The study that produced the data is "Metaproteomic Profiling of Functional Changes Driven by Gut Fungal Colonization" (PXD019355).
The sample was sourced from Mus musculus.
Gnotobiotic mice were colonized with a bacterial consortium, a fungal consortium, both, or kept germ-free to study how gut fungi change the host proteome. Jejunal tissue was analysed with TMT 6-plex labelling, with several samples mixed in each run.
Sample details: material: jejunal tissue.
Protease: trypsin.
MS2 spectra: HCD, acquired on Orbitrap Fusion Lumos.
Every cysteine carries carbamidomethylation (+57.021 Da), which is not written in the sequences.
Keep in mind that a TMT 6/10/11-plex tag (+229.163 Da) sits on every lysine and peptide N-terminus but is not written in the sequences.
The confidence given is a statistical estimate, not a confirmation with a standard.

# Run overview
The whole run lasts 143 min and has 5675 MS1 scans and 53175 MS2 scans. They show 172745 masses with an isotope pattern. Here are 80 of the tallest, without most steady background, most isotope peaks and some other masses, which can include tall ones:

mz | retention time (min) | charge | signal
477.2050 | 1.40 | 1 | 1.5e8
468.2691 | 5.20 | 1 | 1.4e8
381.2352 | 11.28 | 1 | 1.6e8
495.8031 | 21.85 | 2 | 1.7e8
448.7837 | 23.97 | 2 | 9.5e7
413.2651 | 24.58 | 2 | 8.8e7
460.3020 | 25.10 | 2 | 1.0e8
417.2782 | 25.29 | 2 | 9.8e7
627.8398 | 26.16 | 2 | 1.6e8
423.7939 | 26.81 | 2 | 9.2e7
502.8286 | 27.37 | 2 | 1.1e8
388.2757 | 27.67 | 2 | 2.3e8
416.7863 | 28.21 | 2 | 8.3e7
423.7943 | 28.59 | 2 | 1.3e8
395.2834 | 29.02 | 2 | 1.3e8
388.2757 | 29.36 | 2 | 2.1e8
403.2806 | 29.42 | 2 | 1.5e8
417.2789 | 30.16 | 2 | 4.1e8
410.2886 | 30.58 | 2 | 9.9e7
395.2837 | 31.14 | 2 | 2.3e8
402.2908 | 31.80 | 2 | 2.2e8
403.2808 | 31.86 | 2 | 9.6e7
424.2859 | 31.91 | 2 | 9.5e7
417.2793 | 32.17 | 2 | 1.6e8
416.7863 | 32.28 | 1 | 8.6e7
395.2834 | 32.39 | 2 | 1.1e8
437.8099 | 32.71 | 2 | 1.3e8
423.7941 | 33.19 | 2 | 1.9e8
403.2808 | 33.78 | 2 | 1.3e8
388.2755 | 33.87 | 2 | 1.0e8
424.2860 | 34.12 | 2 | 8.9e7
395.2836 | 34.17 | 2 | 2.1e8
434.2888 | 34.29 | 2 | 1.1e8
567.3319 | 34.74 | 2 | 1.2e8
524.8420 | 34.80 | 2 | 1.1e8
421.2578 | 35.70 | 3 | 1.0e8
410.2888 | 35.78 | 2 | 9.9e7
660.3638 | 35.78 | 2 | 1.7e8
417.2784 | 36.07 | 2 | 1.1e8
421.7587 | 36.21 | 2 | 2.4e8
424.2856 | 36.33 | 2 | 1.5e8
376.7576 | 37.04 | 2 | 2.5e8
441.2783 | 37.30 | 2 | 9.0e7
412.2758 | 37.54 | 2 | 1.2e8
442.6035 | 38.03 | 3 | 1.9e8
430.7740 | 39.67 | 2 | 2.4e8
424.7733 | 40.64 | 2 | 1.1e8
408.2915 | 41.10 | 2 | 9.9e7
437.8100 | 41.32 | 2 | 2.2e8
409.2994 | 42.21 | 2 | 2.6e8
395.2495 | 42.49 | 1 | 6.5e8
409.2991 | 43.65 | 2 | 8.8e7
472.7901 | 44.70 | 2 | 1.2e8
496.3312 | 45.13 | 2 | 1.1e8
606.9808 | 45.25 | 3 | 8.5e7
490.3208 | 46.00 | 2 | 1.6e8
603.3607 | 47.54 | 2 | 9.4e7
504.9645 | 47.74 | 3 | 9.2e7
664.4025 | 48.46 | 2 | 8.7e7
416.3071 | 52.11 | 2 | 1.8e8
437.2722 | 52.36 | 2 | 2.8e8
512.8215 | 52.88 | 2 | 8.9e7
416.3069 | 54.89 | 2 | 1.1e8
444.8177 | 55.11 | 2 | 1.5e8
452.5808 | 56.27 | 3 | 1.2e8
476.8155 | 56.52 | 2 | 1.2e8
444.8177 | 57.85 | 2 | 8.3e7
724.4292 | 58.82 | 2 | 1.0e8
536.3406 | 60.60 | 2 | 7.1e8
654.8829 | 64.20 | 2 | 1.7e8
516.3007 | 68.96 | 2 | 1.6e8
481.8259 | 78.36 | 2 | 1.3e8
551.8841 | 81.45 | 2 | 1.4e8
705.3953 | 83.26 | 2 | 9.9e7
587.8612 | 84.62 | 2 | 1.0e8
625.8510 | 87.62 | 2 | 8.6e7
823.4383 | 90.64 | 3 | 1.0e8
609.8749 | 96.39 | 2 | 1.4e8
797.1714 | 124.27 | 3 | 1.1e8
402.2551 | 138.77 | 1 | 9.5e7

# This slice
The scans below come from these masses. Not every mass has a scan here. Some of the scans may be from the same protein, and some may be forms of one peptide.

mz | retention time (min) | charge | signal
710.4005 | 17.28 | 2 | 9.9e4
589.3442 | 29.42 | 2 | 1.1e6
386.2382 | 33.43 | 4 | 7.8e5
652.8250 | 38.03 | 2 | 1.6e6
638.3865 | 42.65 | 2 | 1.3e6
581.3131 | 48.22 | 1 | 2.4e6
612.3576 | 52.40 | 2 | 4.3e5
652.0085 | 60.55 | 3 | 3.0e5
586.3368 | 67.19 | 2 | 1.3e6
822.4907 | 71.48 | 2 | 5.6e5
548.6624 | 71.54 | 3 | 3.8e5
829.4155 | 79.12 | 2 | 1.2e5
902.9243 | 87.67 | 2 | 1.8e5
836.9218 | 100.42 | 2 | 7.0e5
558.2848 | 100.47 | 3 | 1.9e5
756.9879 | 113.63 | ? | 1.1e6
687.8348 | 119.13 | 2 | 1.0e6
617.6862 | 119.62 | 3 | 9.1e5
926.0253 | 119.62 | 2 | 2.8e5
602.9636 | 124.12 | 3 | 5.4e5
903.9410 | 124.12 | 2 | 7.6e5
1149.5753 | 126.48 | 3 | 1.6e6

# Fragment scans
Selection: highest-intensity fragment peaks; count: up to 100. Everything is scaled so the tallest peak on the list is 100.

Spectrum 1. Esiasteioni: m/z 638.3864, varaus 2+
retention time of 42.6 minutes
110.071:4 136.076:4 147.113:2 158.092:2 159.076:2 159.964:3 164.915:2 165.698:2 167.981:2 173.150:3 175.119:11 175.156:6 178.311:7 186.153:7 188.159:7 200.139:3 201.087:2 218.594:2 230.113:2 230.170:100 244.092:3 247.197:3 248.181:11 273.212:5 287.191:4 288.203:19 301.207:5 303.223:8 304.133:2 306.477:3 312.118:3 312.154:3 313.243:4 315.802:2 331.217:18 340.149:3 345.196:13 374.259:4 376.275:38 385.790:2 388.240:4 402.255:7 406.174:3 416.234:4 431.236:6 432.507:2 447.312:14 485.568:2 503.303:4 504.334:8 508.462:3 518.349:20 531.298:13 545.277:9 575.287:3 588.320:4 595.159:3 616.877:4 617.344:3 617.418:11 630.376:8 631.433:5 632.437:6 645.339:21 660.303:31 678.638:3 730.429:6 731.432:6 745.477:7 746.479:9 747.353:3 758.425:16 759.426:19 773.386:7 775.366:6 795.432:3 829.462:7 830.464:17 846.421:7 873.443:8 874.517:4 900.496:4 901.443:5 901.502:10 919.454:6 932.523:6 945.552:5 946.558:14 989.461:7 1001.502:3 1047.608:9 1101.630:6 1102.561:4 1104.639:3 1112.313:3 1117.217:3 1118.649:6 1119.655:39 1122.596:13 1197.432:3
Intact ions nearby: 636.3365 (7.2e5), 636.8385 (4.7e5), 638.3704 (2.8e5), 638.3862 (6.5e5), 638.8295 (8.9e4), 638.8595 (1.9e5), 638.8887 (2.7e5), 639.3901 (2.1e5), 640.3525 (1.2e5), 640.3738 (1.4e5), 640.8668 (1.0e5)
Leading candidate: TAENLAAK, 0.99
From: 3-ketoacyl-CoA thiolase, mitochondrial (Acaa2, Q8BWT1)
Fragment annotation:
mz,ion
376.275,y1
447.312,y2
518.349,y3
631.433,y4
745.477,y5
874.517,y6
945.552,y7
331.217,b1
402.255,b2
531.298,b3
645.339,b4
758.425,b5
829.462,b6
900.496,b7
303.223,a1
374.259,a2
503.303,a3
617.344,a4
730.429,a5
230.170,intact tag

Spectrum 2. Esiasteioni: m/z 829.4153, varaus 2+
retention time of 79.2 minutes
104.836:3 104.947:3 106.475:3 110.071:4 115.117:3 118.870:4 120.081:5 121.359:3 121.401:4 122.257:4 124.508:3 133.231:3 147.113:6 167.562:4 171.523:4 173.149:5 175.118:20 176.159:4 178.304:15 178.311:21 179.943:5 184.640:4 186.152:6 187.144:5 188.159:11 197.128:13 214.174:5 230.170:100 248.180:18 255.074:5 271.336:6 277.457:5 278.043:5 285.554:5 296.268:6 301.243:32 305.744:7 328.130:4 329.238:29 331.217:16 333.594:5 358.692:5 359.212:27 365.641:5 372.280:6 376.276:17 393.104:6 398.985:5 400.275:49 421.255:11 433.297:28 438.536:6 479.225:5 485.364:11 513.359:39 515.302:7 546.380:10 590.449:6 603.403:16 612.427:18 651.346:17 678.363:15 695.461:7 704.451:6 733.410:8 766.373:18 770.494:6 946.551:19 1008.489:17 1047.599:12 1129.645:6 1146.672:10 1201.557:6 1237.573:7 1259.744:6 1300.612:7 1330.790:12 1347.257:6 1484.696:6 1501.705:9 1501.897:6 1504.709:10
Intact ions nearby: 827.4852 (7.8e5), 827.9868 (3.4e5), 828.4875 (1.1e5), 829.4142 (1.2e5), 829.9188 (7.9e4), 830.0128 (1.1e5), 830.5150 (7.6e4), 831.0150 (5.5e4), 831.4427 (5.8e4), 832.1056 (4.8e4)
Leading candidate: EVGYVDDTEFVR, 0.99
From: H-2 class I histocompatibility antigen, K-B alpha chain (H2-K1, P01901)
Fragment annotation:
mz,ion
175.118,y1
421.255,y3
651.346,y5
766.373,y6
359.212,b1
515.302,b3
678.363,b4
1237.573,b9
331.217,a1
120.081,Imm-F
230.170,intact tag

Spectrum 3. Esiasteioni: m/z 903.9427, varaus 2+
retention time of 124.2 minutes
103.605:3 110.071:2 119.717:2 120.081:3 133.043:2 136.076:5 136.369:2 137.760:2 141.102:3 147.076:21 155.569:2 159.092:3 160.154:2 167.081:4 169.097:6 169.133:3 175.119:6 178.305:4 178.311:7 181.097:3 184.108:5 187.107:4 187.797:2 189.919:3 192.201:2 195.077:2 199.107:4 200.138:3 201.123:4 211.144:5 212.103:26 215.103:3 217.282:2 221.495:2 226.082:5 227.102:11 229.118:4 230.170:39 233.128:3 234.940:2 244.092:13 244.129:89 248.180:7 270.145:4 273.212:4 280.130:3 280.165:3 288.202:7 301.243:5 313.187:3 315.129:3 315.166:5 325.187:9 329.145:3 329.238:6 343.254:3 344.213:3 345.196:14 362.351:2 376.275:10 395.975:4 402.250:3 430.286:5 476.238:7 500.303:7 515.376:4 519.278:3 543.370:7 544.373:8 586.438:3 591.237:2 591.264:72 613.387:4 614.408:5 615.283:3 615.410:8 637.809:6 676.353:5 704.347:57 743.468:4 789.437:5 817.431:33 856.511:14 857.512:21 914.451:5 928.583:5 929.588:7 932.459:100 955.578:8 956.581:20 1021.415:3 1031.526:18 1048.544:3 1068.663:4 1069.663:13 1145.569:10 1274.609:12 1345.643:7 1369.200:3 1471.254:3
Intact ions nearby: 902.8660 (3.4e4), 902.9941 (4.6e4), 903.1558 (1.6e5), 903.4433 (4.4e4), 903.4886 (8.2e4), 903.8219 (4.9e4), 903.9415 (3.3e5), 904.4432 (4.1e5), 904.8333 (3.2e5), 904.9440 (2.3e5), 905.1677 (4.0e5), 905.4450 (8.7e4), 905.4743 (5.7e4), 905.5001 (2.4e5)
Leading candidate: DMDLIDVNEAFAPQ, 0.99
From: 3-ketoacyl-CoA thiolase, mitochondrial (Acaa2, Q8BWT1)
Fragment annotation:
mz,ion
147.076,y1
244.129,y2
315.166,y3
345.196,b1
476.238,b2
591.264,b3
704.347,b4
817.431,b5
932.459,b6
1031.526,b7
1145.569,b8
1274.609,b9
1345.643,b10
227.102,y2-NH3
914.451,b6-H2O
676.353,a4
789.437,a5
141.102,internal-AP-CO
169.097,internal-AP
187.107,internal-DV-CO
201.123,internal-DL-CO
215.103,internal-DV
226.082,internal-NE-H2O
229.118,internal-DL
244.092,internal-NE
315.129,internal-NEA
329.145,internal-DVN
120.081,Imm-F
230.170,intact tag

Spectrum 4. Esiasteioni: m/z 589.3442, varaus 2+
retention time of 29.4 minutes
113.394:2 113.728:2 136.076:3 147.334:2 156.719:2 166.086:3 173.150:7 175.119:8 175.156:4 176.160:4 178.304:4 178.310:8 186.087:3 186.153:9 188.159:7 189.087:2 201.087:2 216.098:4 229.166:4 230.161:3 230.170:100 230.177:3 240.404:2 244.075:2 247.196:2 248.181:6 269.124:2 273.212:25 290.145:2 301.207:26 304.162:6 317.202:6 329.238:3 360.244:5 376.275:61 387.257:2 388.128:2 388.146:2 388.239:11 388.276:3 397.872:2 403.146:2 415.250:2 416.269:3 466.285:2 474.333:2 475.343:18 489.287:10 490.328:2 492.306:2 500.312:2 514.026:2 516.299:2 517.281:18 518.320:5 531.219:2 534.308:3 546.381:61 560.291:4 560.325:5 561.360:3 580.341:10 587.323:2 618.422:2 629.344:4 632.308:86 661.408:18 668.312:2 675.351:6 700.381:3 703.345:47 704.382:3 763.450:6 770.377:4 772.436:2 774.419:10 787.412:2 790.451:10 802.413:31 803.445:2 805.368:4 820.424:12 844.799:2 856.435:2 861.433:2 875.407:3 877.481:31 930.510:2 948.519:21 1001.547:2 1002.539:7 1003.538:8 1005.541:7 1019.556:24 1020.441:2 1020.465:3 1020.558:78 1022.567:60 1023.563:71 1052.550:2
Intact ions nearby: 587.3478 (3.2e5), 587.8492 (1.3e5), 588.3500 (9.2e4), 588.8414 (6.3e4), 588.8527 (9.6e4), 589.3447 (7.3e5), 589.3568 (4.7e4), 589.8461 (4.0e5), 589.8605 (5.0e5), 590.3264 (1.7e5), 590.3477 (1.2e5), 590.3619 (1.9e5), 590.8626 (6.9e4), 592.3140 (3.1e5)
Leading candidate: ASEDAVK, 0.99
From: 3-ketoacyl-CoA thiolase, mitochondrial (Acaa2, Q8BWT1)
Fragment annotation:
mz,ion
376.275,y1
475.343,y2
546.381,y3
661.408,y4
790.451,y5
877.481,y6
301.207,b1
388.239,b2
517.281,b3
632.308,b4
703.345,b5
802.413,b6
772.436,y5-H2O
273.212,a1
360.244,a2
489.287,a3
675.351,a5
774.419,a6
580.341,precursor-H2O++
403.146,internal-SEDA
230.170,intact tag

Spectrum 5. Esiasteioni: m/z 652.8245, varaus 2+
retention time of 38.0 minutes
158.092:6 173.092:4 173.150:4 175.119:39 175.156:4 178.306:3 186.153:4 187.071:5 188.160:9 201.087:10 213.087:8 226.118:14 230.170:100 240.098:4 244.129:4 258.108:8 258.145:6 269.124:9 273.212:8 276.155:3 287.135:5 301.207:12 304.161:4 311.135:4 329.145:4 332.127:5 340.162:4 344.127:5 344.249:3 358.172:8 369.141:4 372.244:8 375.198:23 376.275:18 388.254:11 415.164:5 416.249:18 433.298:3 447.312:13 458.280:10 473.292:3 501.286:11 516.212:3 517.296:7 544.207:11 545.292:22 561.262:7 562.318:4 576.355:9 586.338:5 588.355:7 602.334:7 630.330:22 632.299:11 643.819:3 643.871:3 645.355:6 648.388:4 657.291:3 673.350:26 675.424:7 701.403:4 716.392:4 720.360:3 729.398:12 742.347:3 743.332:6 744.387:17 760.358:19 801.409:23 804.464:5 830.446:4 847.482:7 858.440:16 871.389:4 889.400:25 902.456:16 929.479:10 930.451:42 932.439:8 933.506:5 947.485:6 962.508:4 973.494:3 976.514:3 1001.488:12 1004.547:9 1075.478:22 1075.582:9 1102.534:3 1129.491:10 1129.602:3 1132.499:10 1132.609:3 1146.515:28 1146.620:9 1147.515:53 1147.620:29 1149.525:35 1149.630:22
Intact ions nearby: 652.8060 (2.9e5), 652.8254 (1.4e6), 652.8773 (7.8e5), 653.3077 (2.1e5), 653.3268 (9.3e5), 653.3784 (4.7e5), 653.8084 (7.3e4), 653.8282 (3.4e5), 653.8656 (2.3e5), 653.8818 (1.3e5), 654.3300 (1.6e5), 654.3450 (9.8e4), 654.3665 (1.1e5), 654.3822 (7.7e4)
Leading candidate: WEQAGEAER, 0.99
From: H-2 class I histocompatibility antigen, K-B alpha chain (H2-K1, P01901)
Fragment annotation:
mz,ion
175.119,y1
304.161,y2
375.198,y3
561.262,y5
632.299,y6
760.358,y7
889.400,y8
416.249,b1
545.292,b2
673.350,b3
744.387,b4
801.409,b5
930.451,b6
1001.488,b7
158.092,y1-NH3
287.135,y2-NH3
358.172,y3-NH3
742.347,y7-H2O
743.332,y7-NH3
871.389,y8-H2O
388.254,a1
517.296,a2
645.355,a3
716.392,a4
902.456,a6
973.494,a7
643.819,precursor-H2O++
240.098,internal-AGE-H2O
258.108,internal-AGE
311.135,internal-EQA-H2O
329.145,internal-EQA
230.170,intact tag
Probable co-eluting peptide: AAEEVEAK (2+, m/z 652.88): b2 372.244, y1 376.275, y2 447.312, b3 501.286, y3 576.355, b4 630.330, y4 675.424, b5 729.398, y5 804.464, b6 858.440, b7 929.479, y6 933.506, y7 1004.547

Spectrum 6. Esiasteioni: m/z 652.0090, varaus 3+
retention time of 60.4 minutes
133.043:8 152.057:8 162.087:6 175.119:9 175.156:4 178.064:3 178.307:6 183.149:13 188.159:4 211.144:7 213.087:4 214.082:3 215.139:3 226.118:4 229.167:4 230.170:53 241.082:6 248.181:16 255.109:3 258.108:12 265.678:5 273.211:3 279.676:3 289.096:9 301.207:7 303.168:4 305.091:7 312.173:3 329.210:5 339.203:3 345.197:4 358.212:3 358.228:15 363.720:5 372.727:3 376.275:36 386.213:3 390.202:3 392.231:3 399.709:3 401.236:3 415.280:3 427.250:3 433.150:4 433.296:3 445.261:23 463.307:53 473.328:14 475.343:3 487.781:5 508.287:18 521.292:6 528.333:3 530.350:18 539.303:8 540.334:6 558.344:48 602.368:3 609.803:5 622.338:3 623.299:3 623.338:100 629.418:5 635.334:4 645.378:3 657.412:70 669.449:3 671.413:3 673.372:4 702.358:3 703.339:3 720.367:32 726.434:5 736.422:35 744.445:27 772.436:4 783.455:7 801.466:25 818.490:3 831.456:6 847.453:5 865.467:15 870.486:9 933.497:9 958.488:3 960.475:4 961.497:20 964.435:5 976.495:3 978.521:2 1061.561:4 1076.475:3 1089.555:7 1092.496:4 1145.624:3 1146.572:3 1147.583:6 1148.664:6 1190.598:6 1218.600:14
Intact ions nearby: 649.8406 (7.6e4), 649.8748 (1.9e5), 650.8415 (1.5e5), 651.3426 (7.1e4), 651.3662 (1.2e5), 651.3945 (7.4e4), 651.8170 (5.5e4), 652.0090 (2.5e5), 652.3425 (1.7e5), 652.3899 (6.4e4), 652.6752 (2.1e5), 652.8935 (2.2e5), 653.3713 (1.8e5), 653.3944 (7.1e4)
Leading candidate: QSIVSGCQEICSK, 0.99
From: 3-ketoacyl-CoA thiolase, mitochondrial (Acaa2, Q8BWT1)
Fragment annotation:
mz,ion
376.275,y1
463.307,y2
623.338,y3
312.173,y3++
736.422,y4
865.467,y5
358.228,b1
445.261,b2
558.344,b3
657.412,b4
744.445,b5
801.466,b6
961.497,b7
1089.555,b8
1218.600,b9
303.168,y3-H2O++
847.453,y5-H2O
976.495,y6-NH3
427.250,b2-H2O
540.334,b3-H2O
726.434,b5-H2O
783.455,b6-H2O
530.350,a3
629.418,a4
933.497,a7
1061.561,a8
1190.598,a9
258.108,internal-QE
289.096,internal-CQ
305.091,internal-SGC
433.150,internal-SGCQ
133.043,Imm-C(cam)
230.170,intact tag

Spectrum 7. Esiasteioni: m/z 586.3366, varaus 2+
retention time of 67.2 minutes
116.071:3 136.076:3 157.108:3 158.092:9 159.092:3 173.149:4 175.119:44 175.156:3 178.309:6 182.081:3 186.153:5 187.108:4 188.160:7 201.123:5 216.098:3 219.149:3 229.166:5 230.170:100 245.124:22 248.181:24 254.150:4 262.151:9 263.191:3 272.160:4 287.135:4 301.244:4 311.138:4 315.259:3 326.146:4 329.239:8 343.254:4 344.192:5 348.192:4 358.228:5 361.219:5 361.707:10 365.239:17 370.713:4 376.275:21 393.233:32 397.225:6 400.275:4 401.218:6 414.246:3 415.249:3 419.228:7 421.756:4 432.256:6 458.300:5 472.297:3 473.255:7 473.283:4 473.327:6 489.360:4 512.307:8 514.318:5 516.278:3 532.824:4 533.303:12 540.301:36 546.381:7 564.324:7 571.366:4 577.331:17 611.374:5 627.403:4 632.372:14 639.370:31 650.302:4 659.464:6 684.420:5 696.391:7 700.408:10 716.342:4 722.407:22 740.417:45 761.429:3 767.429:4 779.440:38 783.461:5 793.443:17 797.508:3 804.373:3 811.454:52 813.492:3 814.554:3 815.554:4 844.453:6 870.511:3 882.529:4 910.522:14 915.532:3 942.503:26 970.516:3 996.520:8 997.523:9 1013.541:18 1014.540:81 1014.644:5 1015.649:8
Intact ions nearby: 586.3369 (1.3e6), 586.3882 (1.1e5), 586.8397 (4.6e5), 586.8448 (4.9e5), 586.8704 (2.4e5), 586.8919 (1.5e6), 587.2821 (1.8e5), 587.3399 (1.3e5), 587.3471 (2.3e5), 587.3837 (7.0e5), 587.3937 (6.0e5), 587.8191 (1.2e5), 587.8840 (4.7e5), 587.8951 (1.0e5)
Leading candidate: YFVTAVSR, 0.99
From: H-2 class I histocompatibility antigen, K-B alpha chain (H2-K1, P01901) (or a close relative)
Fragment annotation:
mz,ion
175.119,y1
262.151,y2
361.219,y3
432.256,y4
533.303,y5
632.372,y6
779.440,y7
393.233,b1
540.301,b2
639.370,b3
740.417,b4
811.454,b5
910.522,b6
157.108,y1-H2O
158.092,y1-NH3
245.124,y2-NH3
344.192,y3-NH3
414.246,y4-H2O
516.278,y5-NH3
761.429,y7-H2O
722.407,b4-H2O
793.443,b5-H2O
365.239,a1
512.307,a2
611.374,a3
783.461,a5
882.529,a6
577.331,precursor-H2O++
187.108,internal-VS
201.123,internal-VT
254.150,internal-VTA-H2O
272.160,internal-VTA
348.192,internal-FVT
419.228,internal-FVTA
136.076,Imm-Y
230.170,intact tag

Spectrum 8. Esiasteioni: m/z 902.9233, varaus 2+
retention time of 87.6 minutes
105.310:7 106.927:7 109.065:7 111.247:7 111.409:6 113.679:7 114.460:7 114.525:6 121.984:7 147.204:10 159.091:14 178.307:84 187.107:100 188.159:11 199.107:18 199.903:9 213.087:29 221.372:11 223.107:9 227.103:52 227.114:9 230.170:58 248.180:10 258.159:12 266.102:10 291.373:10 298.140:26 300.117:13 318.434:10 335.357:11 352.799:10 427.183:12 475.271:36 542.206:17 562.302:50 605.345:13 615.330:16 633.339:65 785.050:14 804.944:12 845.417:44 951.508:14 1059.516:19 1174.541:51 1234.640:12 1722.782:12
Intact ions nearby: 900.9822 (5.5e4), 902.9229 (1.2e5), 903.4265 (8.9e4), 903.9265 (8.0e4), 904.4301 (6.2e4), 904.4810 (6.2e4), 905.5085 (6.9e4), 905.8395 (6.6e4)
Leading candidate: SSASAPDVDDPEAFPA, 0.90
From: SERPINE1 mRNA-binding protein 1 (Serbp1, Q9CY58)
Fragment annotation:
mz,ion
187.107,y2
475.271,b3
562.302,b4
633.339,b5
845.417,b7
1059.516,b9
1174.541,b10
615.330,b5-H2O
605.345,a5
298.140,internal-PEA
427.183,internal-PDVD
542.206,internal-PDVDD
230.170,intact tag

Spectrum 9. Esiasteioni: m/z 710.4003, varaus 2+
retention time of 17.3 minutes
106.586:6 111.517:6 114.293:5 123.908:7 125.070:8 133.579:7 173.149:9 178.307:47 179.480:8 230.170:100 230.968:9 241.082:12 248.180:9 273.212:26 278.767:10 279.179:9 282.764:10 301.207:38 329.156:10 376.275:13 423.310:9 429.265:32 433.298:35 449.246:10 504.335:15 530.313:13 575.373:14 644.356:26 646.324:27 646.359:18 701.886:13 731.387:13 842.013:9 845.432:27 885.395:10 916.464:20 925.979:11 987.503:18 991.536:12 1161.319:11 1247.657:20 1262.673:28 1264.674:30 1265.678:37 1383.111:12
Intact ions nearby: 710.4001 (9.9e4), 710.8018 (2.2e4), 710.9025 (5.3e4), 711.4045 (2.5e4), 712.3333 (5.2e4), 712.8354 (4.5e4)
Leading candidate: AQTNSNAAGK, 0.99
From: SERPINE1 mRNA-binding protein 1 (Serbp1, Q9CY58)
Fragment annotation:
mz,ion
376.275,y1
433.298,y2
504.335,y3
575.373,y4
991.536,y8
301.207,b1
429.265,b2
530.313,b3
644.356,b4
731.387,b5
845.432,b6
916.464,b7
987.503,b8
273.212,a1
701.886,precursor-NH3++
230.170,intact tag

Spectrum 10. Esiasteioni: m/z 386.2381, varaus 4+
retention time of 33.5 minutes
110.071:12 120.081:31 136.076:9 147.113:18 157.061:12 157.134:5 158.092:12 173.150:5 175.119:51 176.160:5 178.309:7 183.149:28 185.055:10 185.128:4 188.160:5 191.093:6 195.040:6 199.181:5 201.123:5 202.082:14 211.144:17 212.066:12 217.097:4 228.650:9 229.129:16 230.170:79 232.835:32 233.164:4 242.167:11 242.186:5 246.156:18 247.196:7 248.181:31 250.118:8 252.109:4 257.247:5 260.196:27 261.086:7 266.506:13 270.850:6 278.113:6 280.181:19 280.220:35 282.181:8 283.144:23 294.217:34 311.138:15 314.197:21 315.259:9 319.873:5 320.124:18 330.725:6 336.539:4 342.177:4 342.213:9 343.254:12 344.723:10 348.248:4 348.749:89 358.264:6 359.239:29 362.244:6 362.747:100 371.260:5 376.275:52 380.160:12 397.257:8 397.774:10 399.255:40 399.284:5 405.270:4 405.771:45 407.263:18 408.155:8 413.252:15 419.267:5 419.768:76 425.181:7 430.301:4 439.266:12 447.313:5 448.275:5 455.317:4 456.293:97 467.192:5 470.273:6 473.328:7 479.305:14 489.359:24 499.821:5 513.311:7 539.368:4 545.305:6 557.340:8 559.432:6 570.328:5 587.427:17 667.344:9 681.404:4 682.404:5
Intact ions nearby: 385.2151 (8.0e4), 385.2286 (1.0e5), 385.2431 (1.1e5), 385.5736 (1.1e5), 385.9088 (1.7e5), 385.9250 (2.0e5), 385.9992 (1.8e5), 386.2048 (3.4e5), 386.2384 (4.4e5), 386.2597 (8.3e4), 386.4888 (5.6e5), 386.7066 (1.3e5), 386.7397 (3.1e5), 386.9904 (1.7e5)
Leading candidate: KHNFTPLAR, 0.99
From: 3-ketoacyl-CoA thiolase, mitochondrial (Acaa2, Q8BWT1)
Fragment annotation:
mz,ion
175.119,y1
246.156,y2
359.239,y3
456.293,y4
228.650,y4++
557.340,y5
587.427,b1
294.217,b1++
362.747,b2++
242.167,b2+++
419.768,b3++
280.181,b3+++
158.092,y1-NH3
229.129,y2-NH3
342.213,y3-NH3
439.266,y4-NH3
559.432,a1
282.181,internal-PLA
110.071,Imm-H
120.081,Imm-F
230.170,intact tag

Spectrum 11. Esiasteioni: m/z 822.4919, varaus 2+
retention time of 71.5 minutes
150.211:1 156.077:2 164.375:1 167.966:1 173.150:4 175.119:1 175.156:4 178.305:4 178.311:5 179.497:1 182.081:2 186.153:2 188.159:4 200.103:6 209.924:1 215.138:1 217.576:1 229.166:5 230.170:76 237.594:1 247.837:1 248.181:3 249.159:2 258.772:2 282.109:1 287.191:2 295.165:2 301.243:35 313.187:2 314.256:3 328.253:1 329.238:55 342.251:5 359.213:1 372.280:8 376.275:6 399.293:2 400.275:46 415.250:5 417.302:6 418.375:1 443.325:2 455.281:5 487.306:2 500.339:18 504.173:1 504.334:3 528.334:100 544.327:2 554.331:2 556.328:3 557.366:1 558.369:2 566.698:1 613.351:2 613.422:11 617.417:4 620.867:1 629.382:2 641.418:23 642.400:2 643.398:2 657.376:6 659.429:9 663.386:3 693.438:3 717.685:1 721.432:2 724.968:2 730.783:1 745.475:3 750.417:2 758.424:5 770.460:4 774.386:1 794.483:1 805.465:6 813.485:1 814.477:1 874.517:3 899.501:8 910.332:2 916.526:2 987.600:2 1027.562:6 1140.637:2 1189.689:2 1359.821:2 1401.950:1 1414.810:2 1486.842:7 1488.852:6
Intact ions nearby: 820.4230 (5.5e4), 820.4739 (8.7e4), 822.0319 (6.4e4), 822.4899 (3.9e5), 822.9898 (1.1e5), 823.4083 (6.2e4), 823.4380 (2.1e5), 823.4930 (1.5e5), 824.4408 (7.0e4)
Leading candidate: PQTTLEQLQK, 0.90
From: 3-ketoacyl-CoA thiolase, mitochondrial (Acaa2, Q8BWT1)
Fragment annotation:
mz,ion
376.275,y1
504.334,y2
617.417,y3
745.475,y4
874.517,y5
987.600,y6
1189.689,y8
455.281,b2
556.328,b3
657.376,b4
770.460,b5
899.501,b6
1027.562,b7
1140.637,b8
487.306,y2-NH3
528.334,a3
629.382,a4
813.485,precursor-H2O++
230.170,intact tag

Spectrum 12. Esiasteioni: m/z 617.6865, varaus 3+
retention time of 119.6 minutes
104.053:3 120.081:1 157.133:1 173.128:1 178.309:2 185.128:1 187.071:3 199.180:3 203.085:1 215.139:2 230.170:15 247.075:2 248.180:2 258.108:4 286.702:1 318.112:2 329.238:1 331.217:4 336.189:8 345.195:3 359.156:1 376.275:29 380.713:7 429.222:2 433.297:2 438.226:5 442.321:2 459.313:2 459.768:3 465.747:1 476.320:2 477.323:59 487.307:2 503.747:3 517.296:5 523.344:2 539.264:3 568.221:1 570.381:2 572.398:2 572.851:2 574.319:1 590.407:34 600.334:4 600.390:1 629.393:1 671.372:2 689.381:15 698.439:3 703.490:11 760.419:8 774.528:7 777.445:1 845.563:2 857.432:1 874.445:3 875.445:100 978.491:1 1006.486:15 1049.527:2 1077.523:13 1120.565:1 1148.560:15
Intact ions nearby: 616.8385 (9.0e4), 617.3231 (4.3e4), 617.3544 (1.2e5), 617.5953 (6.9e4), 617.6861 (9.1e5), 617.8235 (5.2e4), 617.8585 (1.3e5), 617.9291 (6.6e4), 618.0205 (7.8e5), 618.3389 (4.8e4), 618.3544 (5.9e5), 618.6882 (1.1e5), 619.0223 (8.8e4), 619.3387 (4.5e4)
Leading candidate: TWTAADMAALITK, 0.99
From: H-2 class I histocompatibility antigen, K-B alpha chain (H2-K1, P01901) (or a close relative)
Fragment annotation:
mz,ion
376.275,y1
477.323,y2
590.407,y3
703.490,y4
774.528,y5
845.563,y6
331.217,b1
517.296,b2
689.381,b4
760.419,b5
875.445,b6
1006.486,b7
1077.523,b8
1148.560,b9
459.313,y2-H2O
572.398,y3-H2O
286.702,y3-H2O++
600.334,b3-H2O
671.372,b4-H2O
857.432,b6-H2O
978.491,a7
1049.527,a8
1120.565,a9
157.133,internal-AL-CO
185.128,internal-AL
187.071,internal-AD
203.085,internal-MA
215.139,internal-IT
247.075,internal-DM
258.108,internal-AAD
318.112,internal-ADM
359.156,internal-TAAD
104.053,Imm-M
230.170,intact tag

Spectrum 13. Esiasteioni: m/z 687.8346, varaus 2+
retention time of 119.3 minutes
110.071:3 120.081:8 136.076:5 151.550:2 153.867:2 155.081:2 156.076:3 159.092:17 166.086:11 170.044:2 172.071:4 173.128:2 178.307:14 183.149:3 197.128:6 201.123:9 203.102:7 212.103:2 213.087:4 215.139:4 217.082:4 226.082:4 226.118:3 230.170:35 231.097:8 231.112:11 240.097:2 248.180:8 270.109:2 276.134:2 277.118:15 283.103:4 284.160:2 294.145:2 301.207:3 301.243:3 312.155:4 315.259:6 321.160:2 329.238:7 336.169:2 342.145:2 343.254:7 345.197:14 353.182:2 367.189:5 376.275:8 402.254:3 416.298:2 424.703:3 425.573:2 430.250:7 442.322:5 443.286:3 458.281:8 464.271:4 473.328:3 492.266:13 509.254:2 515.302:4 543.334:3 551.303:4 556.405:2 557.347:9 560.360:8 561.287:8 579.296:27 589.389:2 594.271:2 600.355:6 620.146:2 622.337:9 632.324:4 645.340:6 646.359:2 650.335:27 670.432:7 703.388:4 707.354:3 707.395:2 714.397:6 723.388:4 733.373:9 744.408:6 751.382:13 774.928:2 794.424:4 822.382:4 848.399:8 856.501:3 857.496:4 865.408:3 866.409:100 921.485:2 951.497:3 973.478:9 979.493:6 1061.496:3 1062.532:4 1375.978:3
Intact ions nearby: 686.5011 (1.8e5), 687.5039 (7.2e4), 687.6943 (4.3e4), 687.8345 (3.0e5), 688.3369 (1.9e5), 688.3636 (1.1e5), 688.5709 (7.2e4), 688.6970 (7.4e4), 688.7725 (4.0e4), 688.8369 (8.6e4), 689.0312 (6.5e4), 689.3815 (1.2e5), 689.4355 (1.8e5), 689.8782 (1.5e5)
Leading candidate: DFSATDLTEF, 0.99
From: 3-ketoacyl-CoA thiolase, mitochondrial (Acaa2, Q8BWT1)
Fragment annotation:
mz,ion
166.086,y1
345.197,b1
492.266,b2
579.296,b3
650.335,b4
751.382,b5
866.409,b6
979.493,b7
277.118,y2-H2O
561.287,b3-H2O
632.324,b4-H2O
733.373,b5-H2O
848.399,b6-H2O
1062.532,b8-H2O
464.271,a2
551.303,a3
622.337,a4
723.388,a5
951.497,a7
197.128,internal-LT-H2O
203.102,internal-TE-CO
213.087,internal-TE-H2O
215.139,internal-LT
217.082,internal-TD
231.097,internal-TE
120.081,Imm-F
230.170,intact tag

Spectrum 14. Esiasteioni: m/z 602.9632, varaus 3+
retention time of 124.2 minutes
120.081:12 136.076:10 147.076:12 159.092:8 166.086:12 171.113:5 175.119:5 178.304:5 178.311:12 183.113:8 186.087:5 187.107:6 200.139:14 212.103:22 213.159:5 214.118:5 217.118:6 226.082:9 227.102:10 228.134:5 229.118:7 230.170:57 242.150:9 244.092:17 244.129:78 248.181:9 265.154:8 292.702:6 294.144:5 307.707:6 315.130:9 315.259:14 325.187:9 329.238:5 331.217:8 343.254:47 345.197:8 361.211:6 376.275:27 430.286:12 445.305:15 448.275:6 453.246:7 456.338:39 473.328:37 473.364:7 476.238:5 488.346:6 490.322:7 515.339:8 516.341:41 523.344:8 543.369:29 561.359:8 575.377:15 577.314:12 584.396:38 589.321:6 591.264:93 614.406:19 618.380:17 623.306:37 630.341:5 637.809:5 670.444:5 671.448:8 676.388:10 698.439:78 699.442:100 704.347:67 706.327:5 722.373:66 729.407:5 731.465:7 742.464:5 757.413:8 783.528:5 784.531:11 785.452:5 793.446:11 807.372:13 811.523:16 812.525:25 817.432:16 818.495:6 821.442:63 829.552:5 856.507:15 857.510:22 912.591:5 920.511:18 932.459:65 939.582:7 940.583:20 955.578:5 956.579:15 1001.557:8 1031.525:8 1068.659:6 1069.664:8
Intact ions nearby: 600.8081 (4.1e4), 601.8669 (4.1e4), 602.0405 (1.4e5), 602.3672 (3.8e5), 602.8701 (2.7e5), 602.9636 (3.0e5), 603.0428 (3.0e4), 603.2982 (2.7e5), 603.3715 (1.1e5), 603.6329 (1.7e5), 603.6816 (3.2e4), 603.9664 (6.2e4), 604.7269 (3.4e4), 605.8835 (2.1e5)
The same neutral mass as scan 3, at another charge and at about the same time. Recurring here: scan 3's b2, b3, b4, b5, b6, b7, y1 and y2.
Leading candidate: DMDLIDVNEAFAPQ, 0.99
From: 3-ketoacyl-CoA thiolase, mitochondrial (Acaa2, Q8BWT1)
Fragment annotation:
mz,ion
147.076,y1
244.129,y2
345.197,b1
476.238,b2
591.264,b3
704.347,b4
817.432,b5
932.459,b6
1031.525,b7
227.102,y2-NH3
315.130,internal-NEA
120.081,Imm-F
230.170,intact tag

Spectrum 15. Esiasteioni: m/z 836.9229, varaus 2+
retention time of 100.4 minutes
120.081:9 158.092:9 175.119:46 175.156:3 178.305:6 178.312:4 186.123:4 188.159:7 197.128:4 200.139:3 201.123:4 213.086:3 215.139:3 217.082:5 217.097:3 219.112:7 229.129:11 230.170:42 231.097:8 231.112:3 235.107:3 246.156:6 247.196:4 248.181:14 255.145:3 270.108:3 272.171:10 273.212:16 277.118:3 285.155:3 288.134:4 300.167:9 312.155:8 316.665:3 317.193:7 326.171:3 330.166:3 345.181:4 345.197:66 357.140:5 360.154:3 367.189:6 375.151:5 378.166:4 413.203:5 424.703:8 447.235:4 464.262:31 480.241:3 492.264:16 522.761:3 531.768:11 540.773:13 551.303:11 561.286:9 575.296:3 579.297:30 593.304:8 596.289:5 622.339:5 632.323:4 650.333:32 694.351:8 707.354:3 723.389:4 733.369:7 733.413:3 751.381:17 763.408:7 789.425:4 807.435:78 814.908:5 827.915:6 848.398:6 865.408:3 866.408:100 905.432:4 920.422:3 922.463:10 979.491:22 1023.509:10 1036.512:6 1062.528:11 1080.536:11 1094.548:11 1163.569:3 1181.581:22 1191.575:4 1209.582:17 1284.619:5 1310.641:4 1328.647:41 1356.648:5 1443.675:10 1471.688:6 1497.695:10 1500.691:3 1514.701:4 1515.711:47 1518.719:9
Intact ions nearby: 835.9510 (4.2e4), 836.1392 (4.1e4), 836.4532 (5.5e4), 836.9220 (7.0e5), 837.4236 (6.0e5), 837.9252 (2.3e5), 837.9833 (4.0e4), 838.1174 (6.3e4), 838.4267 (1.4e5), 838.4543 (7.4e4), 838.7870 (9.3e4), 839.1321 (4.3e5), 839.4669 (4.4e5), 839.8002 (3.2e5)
Compared with scan 13, the neutral mass is about 298.18 Da heavier. Shared peaks include scan 13's b1, b2, b3, b4, b5, b6 and b7. Moved by the same mass: scan 13's y1 to 464.262 (y4 here).
Leading candidate: DFSATDLTEFAAR, 0.99
From: 3-ketoacyl-CoA thiolase, mitochondrial (Acaa2, Q8BWT1)
Fragment annotation:
mz,ion
175.119,y1
246.156,y2
317.193,y3
464.262,y4
593.304,y5
694.351,y6
807.435,y7
922.463,y8
1023.509,y9
1094.548,y10
1181.581,y11
1328.647,y12
345.197,b1
492.264,b2
579.297,b3
650.333,b4
751.381,b5
866.408,b6
979.491,b7
1080.536,b8
1209.582,b9
1356.648,b10
158.092,y1-NH3
229.129,y2-NH3
300.167,y3-NH3
447.235,y4-NH3
575.296,y5-H2O
789.425,y7-H2O
905.432,y8-NH3
1163.569,y11-H2O
1310.641,y12-H2O
561.286,b3-H2O
632.323,b4-H2O
733.369,b5-H2O
848.398,b6-H2O
1062.528,b8-H2O
1191.575,b9-H2O
551.303,a3
622.339,a4
723.389,a5
827.915,precursor-H2O++
197.128,internal-LT-H2O
213.086,internal-TE-H2O
215.139,internal-LT
217.082,internal-TD
217.097,internal-FS-H2O
219.112,internal-FA
231.097,internal-TE
235.107,internal-FS
277.118,internal-EF
312.155,internal-TDL-H2O
330.166,internal-TDL
360.154,internal-TEF-H2O
375.151,internal-SATD
378.166,internal-TEF
120.081,Imm-F
230.170,intact tag

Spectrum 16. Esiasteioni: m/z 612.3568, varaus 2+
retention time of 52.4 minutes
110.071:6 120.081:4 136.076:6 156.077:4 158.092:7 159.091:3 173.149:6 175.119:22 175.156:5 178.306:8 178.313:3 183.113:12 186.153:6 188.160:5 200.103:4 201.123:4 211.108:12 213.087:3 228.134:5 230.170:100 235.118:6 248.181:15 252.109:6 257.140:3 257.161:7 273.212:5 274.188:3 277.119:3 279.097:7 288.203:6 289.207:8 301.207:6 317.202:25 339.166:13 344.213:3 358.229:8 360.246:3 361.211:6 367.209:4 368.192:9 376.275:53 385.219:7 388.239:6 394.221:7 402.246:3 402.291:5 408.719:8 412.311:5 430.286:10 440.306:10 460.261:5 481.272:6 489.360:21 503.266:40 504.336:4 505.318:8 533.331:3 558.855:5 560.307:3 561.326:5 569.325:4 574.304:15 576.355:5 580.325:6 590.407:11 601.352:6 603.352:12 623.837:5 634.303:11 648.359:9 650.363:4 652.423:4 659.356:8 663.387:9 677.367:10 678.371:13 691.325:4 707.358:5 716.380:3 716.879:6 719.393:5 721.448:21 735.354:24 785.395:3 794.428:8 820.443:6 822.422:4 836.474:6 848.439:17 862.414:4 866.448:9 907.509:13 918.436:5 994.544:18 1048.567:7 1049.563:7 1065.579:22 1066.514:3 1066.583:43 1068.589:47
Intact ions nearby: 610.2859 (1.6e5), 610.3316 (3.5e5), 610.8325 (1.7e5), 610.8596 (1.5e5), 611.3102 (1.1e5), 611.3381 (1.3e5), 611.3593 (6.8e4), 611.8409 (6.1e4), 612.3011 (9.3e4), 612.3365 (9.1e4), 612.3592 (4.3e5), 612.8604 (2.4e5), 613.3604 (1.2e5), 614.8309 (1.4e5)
Leading candidate: SLMSAEK, 0.99
From: Solute carrier family 12 member 7 (Slc12a7, Q9WVL3)
Fragment annotation:
mz,ion
376.275,y1
505.318,y2
576.355,y3
663.387,y4
794.428,y5
907.509,y6
317.202,b1
430.286,b2
561.326,b3
648.359,b4
719.393,b5
848.439,b6
289.207,a1
402.291,a2
533.331,a3
820.443,a6
603.352,precursor-H2O++
230.170,intact tag

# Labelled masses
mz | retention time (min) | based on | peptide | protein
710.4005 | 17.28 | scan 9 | AQTNSNAAGK | Serbp1
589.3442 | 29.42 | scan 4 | ASEDAVK | Acaa2
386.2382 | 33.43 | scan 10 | KHNFTPLAR | Acaa2
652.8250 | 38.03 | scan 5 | WEQAGEAER | H2-K1
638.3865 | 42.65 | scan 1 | TAENLAAK | Acaa2
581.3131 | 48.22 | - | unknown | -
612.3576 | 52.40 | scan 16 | SLMSAEK | Slc12a7
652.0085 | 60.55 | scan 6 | QSIVSGCQEICSK | Acaa2
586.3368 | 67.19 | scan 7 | YFVTAVSR | H2-K1 (or a close relative)
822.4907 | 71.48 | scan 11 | PQTTLEQLQK | Acaa2
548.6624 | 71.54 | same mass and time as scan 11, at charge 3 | PQTTLEQLQK | Acaa2
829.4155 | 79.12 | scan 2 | EVGYVDDTEFVR | H2-K1
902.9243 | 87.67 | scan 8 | SSASAPDVDDPEAFPA | Serbp1
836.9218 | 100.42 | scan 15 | DFSATDLTEFAAR | Acaa2
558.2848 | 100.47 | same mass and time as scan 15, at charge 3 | DFSATDLTEFAAR | Acaa2
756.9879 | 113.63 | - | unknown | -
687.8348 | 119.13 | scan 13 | DFSATDLTEF | Acaa2
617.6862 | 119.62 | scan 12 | TWTAADMAALITK | H2-K1 (or a close relative)
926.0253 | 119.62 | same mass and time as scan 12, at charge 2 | TWTAADMAALITK | H2-K1 (or a close relative)
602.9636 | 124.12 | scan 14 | DMDLIDVNEAFAPQ | Acaa2
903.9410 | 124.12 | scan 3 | DMDLIDVNEAFAPQ | Acaa2
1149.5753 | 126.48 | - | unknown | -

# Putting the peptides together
- Scans 1, 3, 4, 6, 10, 11, 13, 14 and 15: 8 peptides of 3-ketoacyl-CoA thiolase, mitochondrial (Acaa2, Q8BWT1). These scans cover residues 26-38, 97-109, 164-171, 225-234, 263-278 and 313-326 of its 397 residues.
- Scans 2, 5, 7 and 12: 4 peptides of H-2 class I histocompatibility antigen, K-B alpha chain (H2-K1, P01901). These scans cover residues 28-35, 45-56, 153-165 and 168-176 of its 369 residues. 2 of the peptides could also come from a close relative.
- Scans 8 and 9: 2 peptides of SERPINE1 mRNA-binding protein 1 (Serbp1, Q9CY58). These scans cover residues 59-68 and 390-405 of its 407 residues.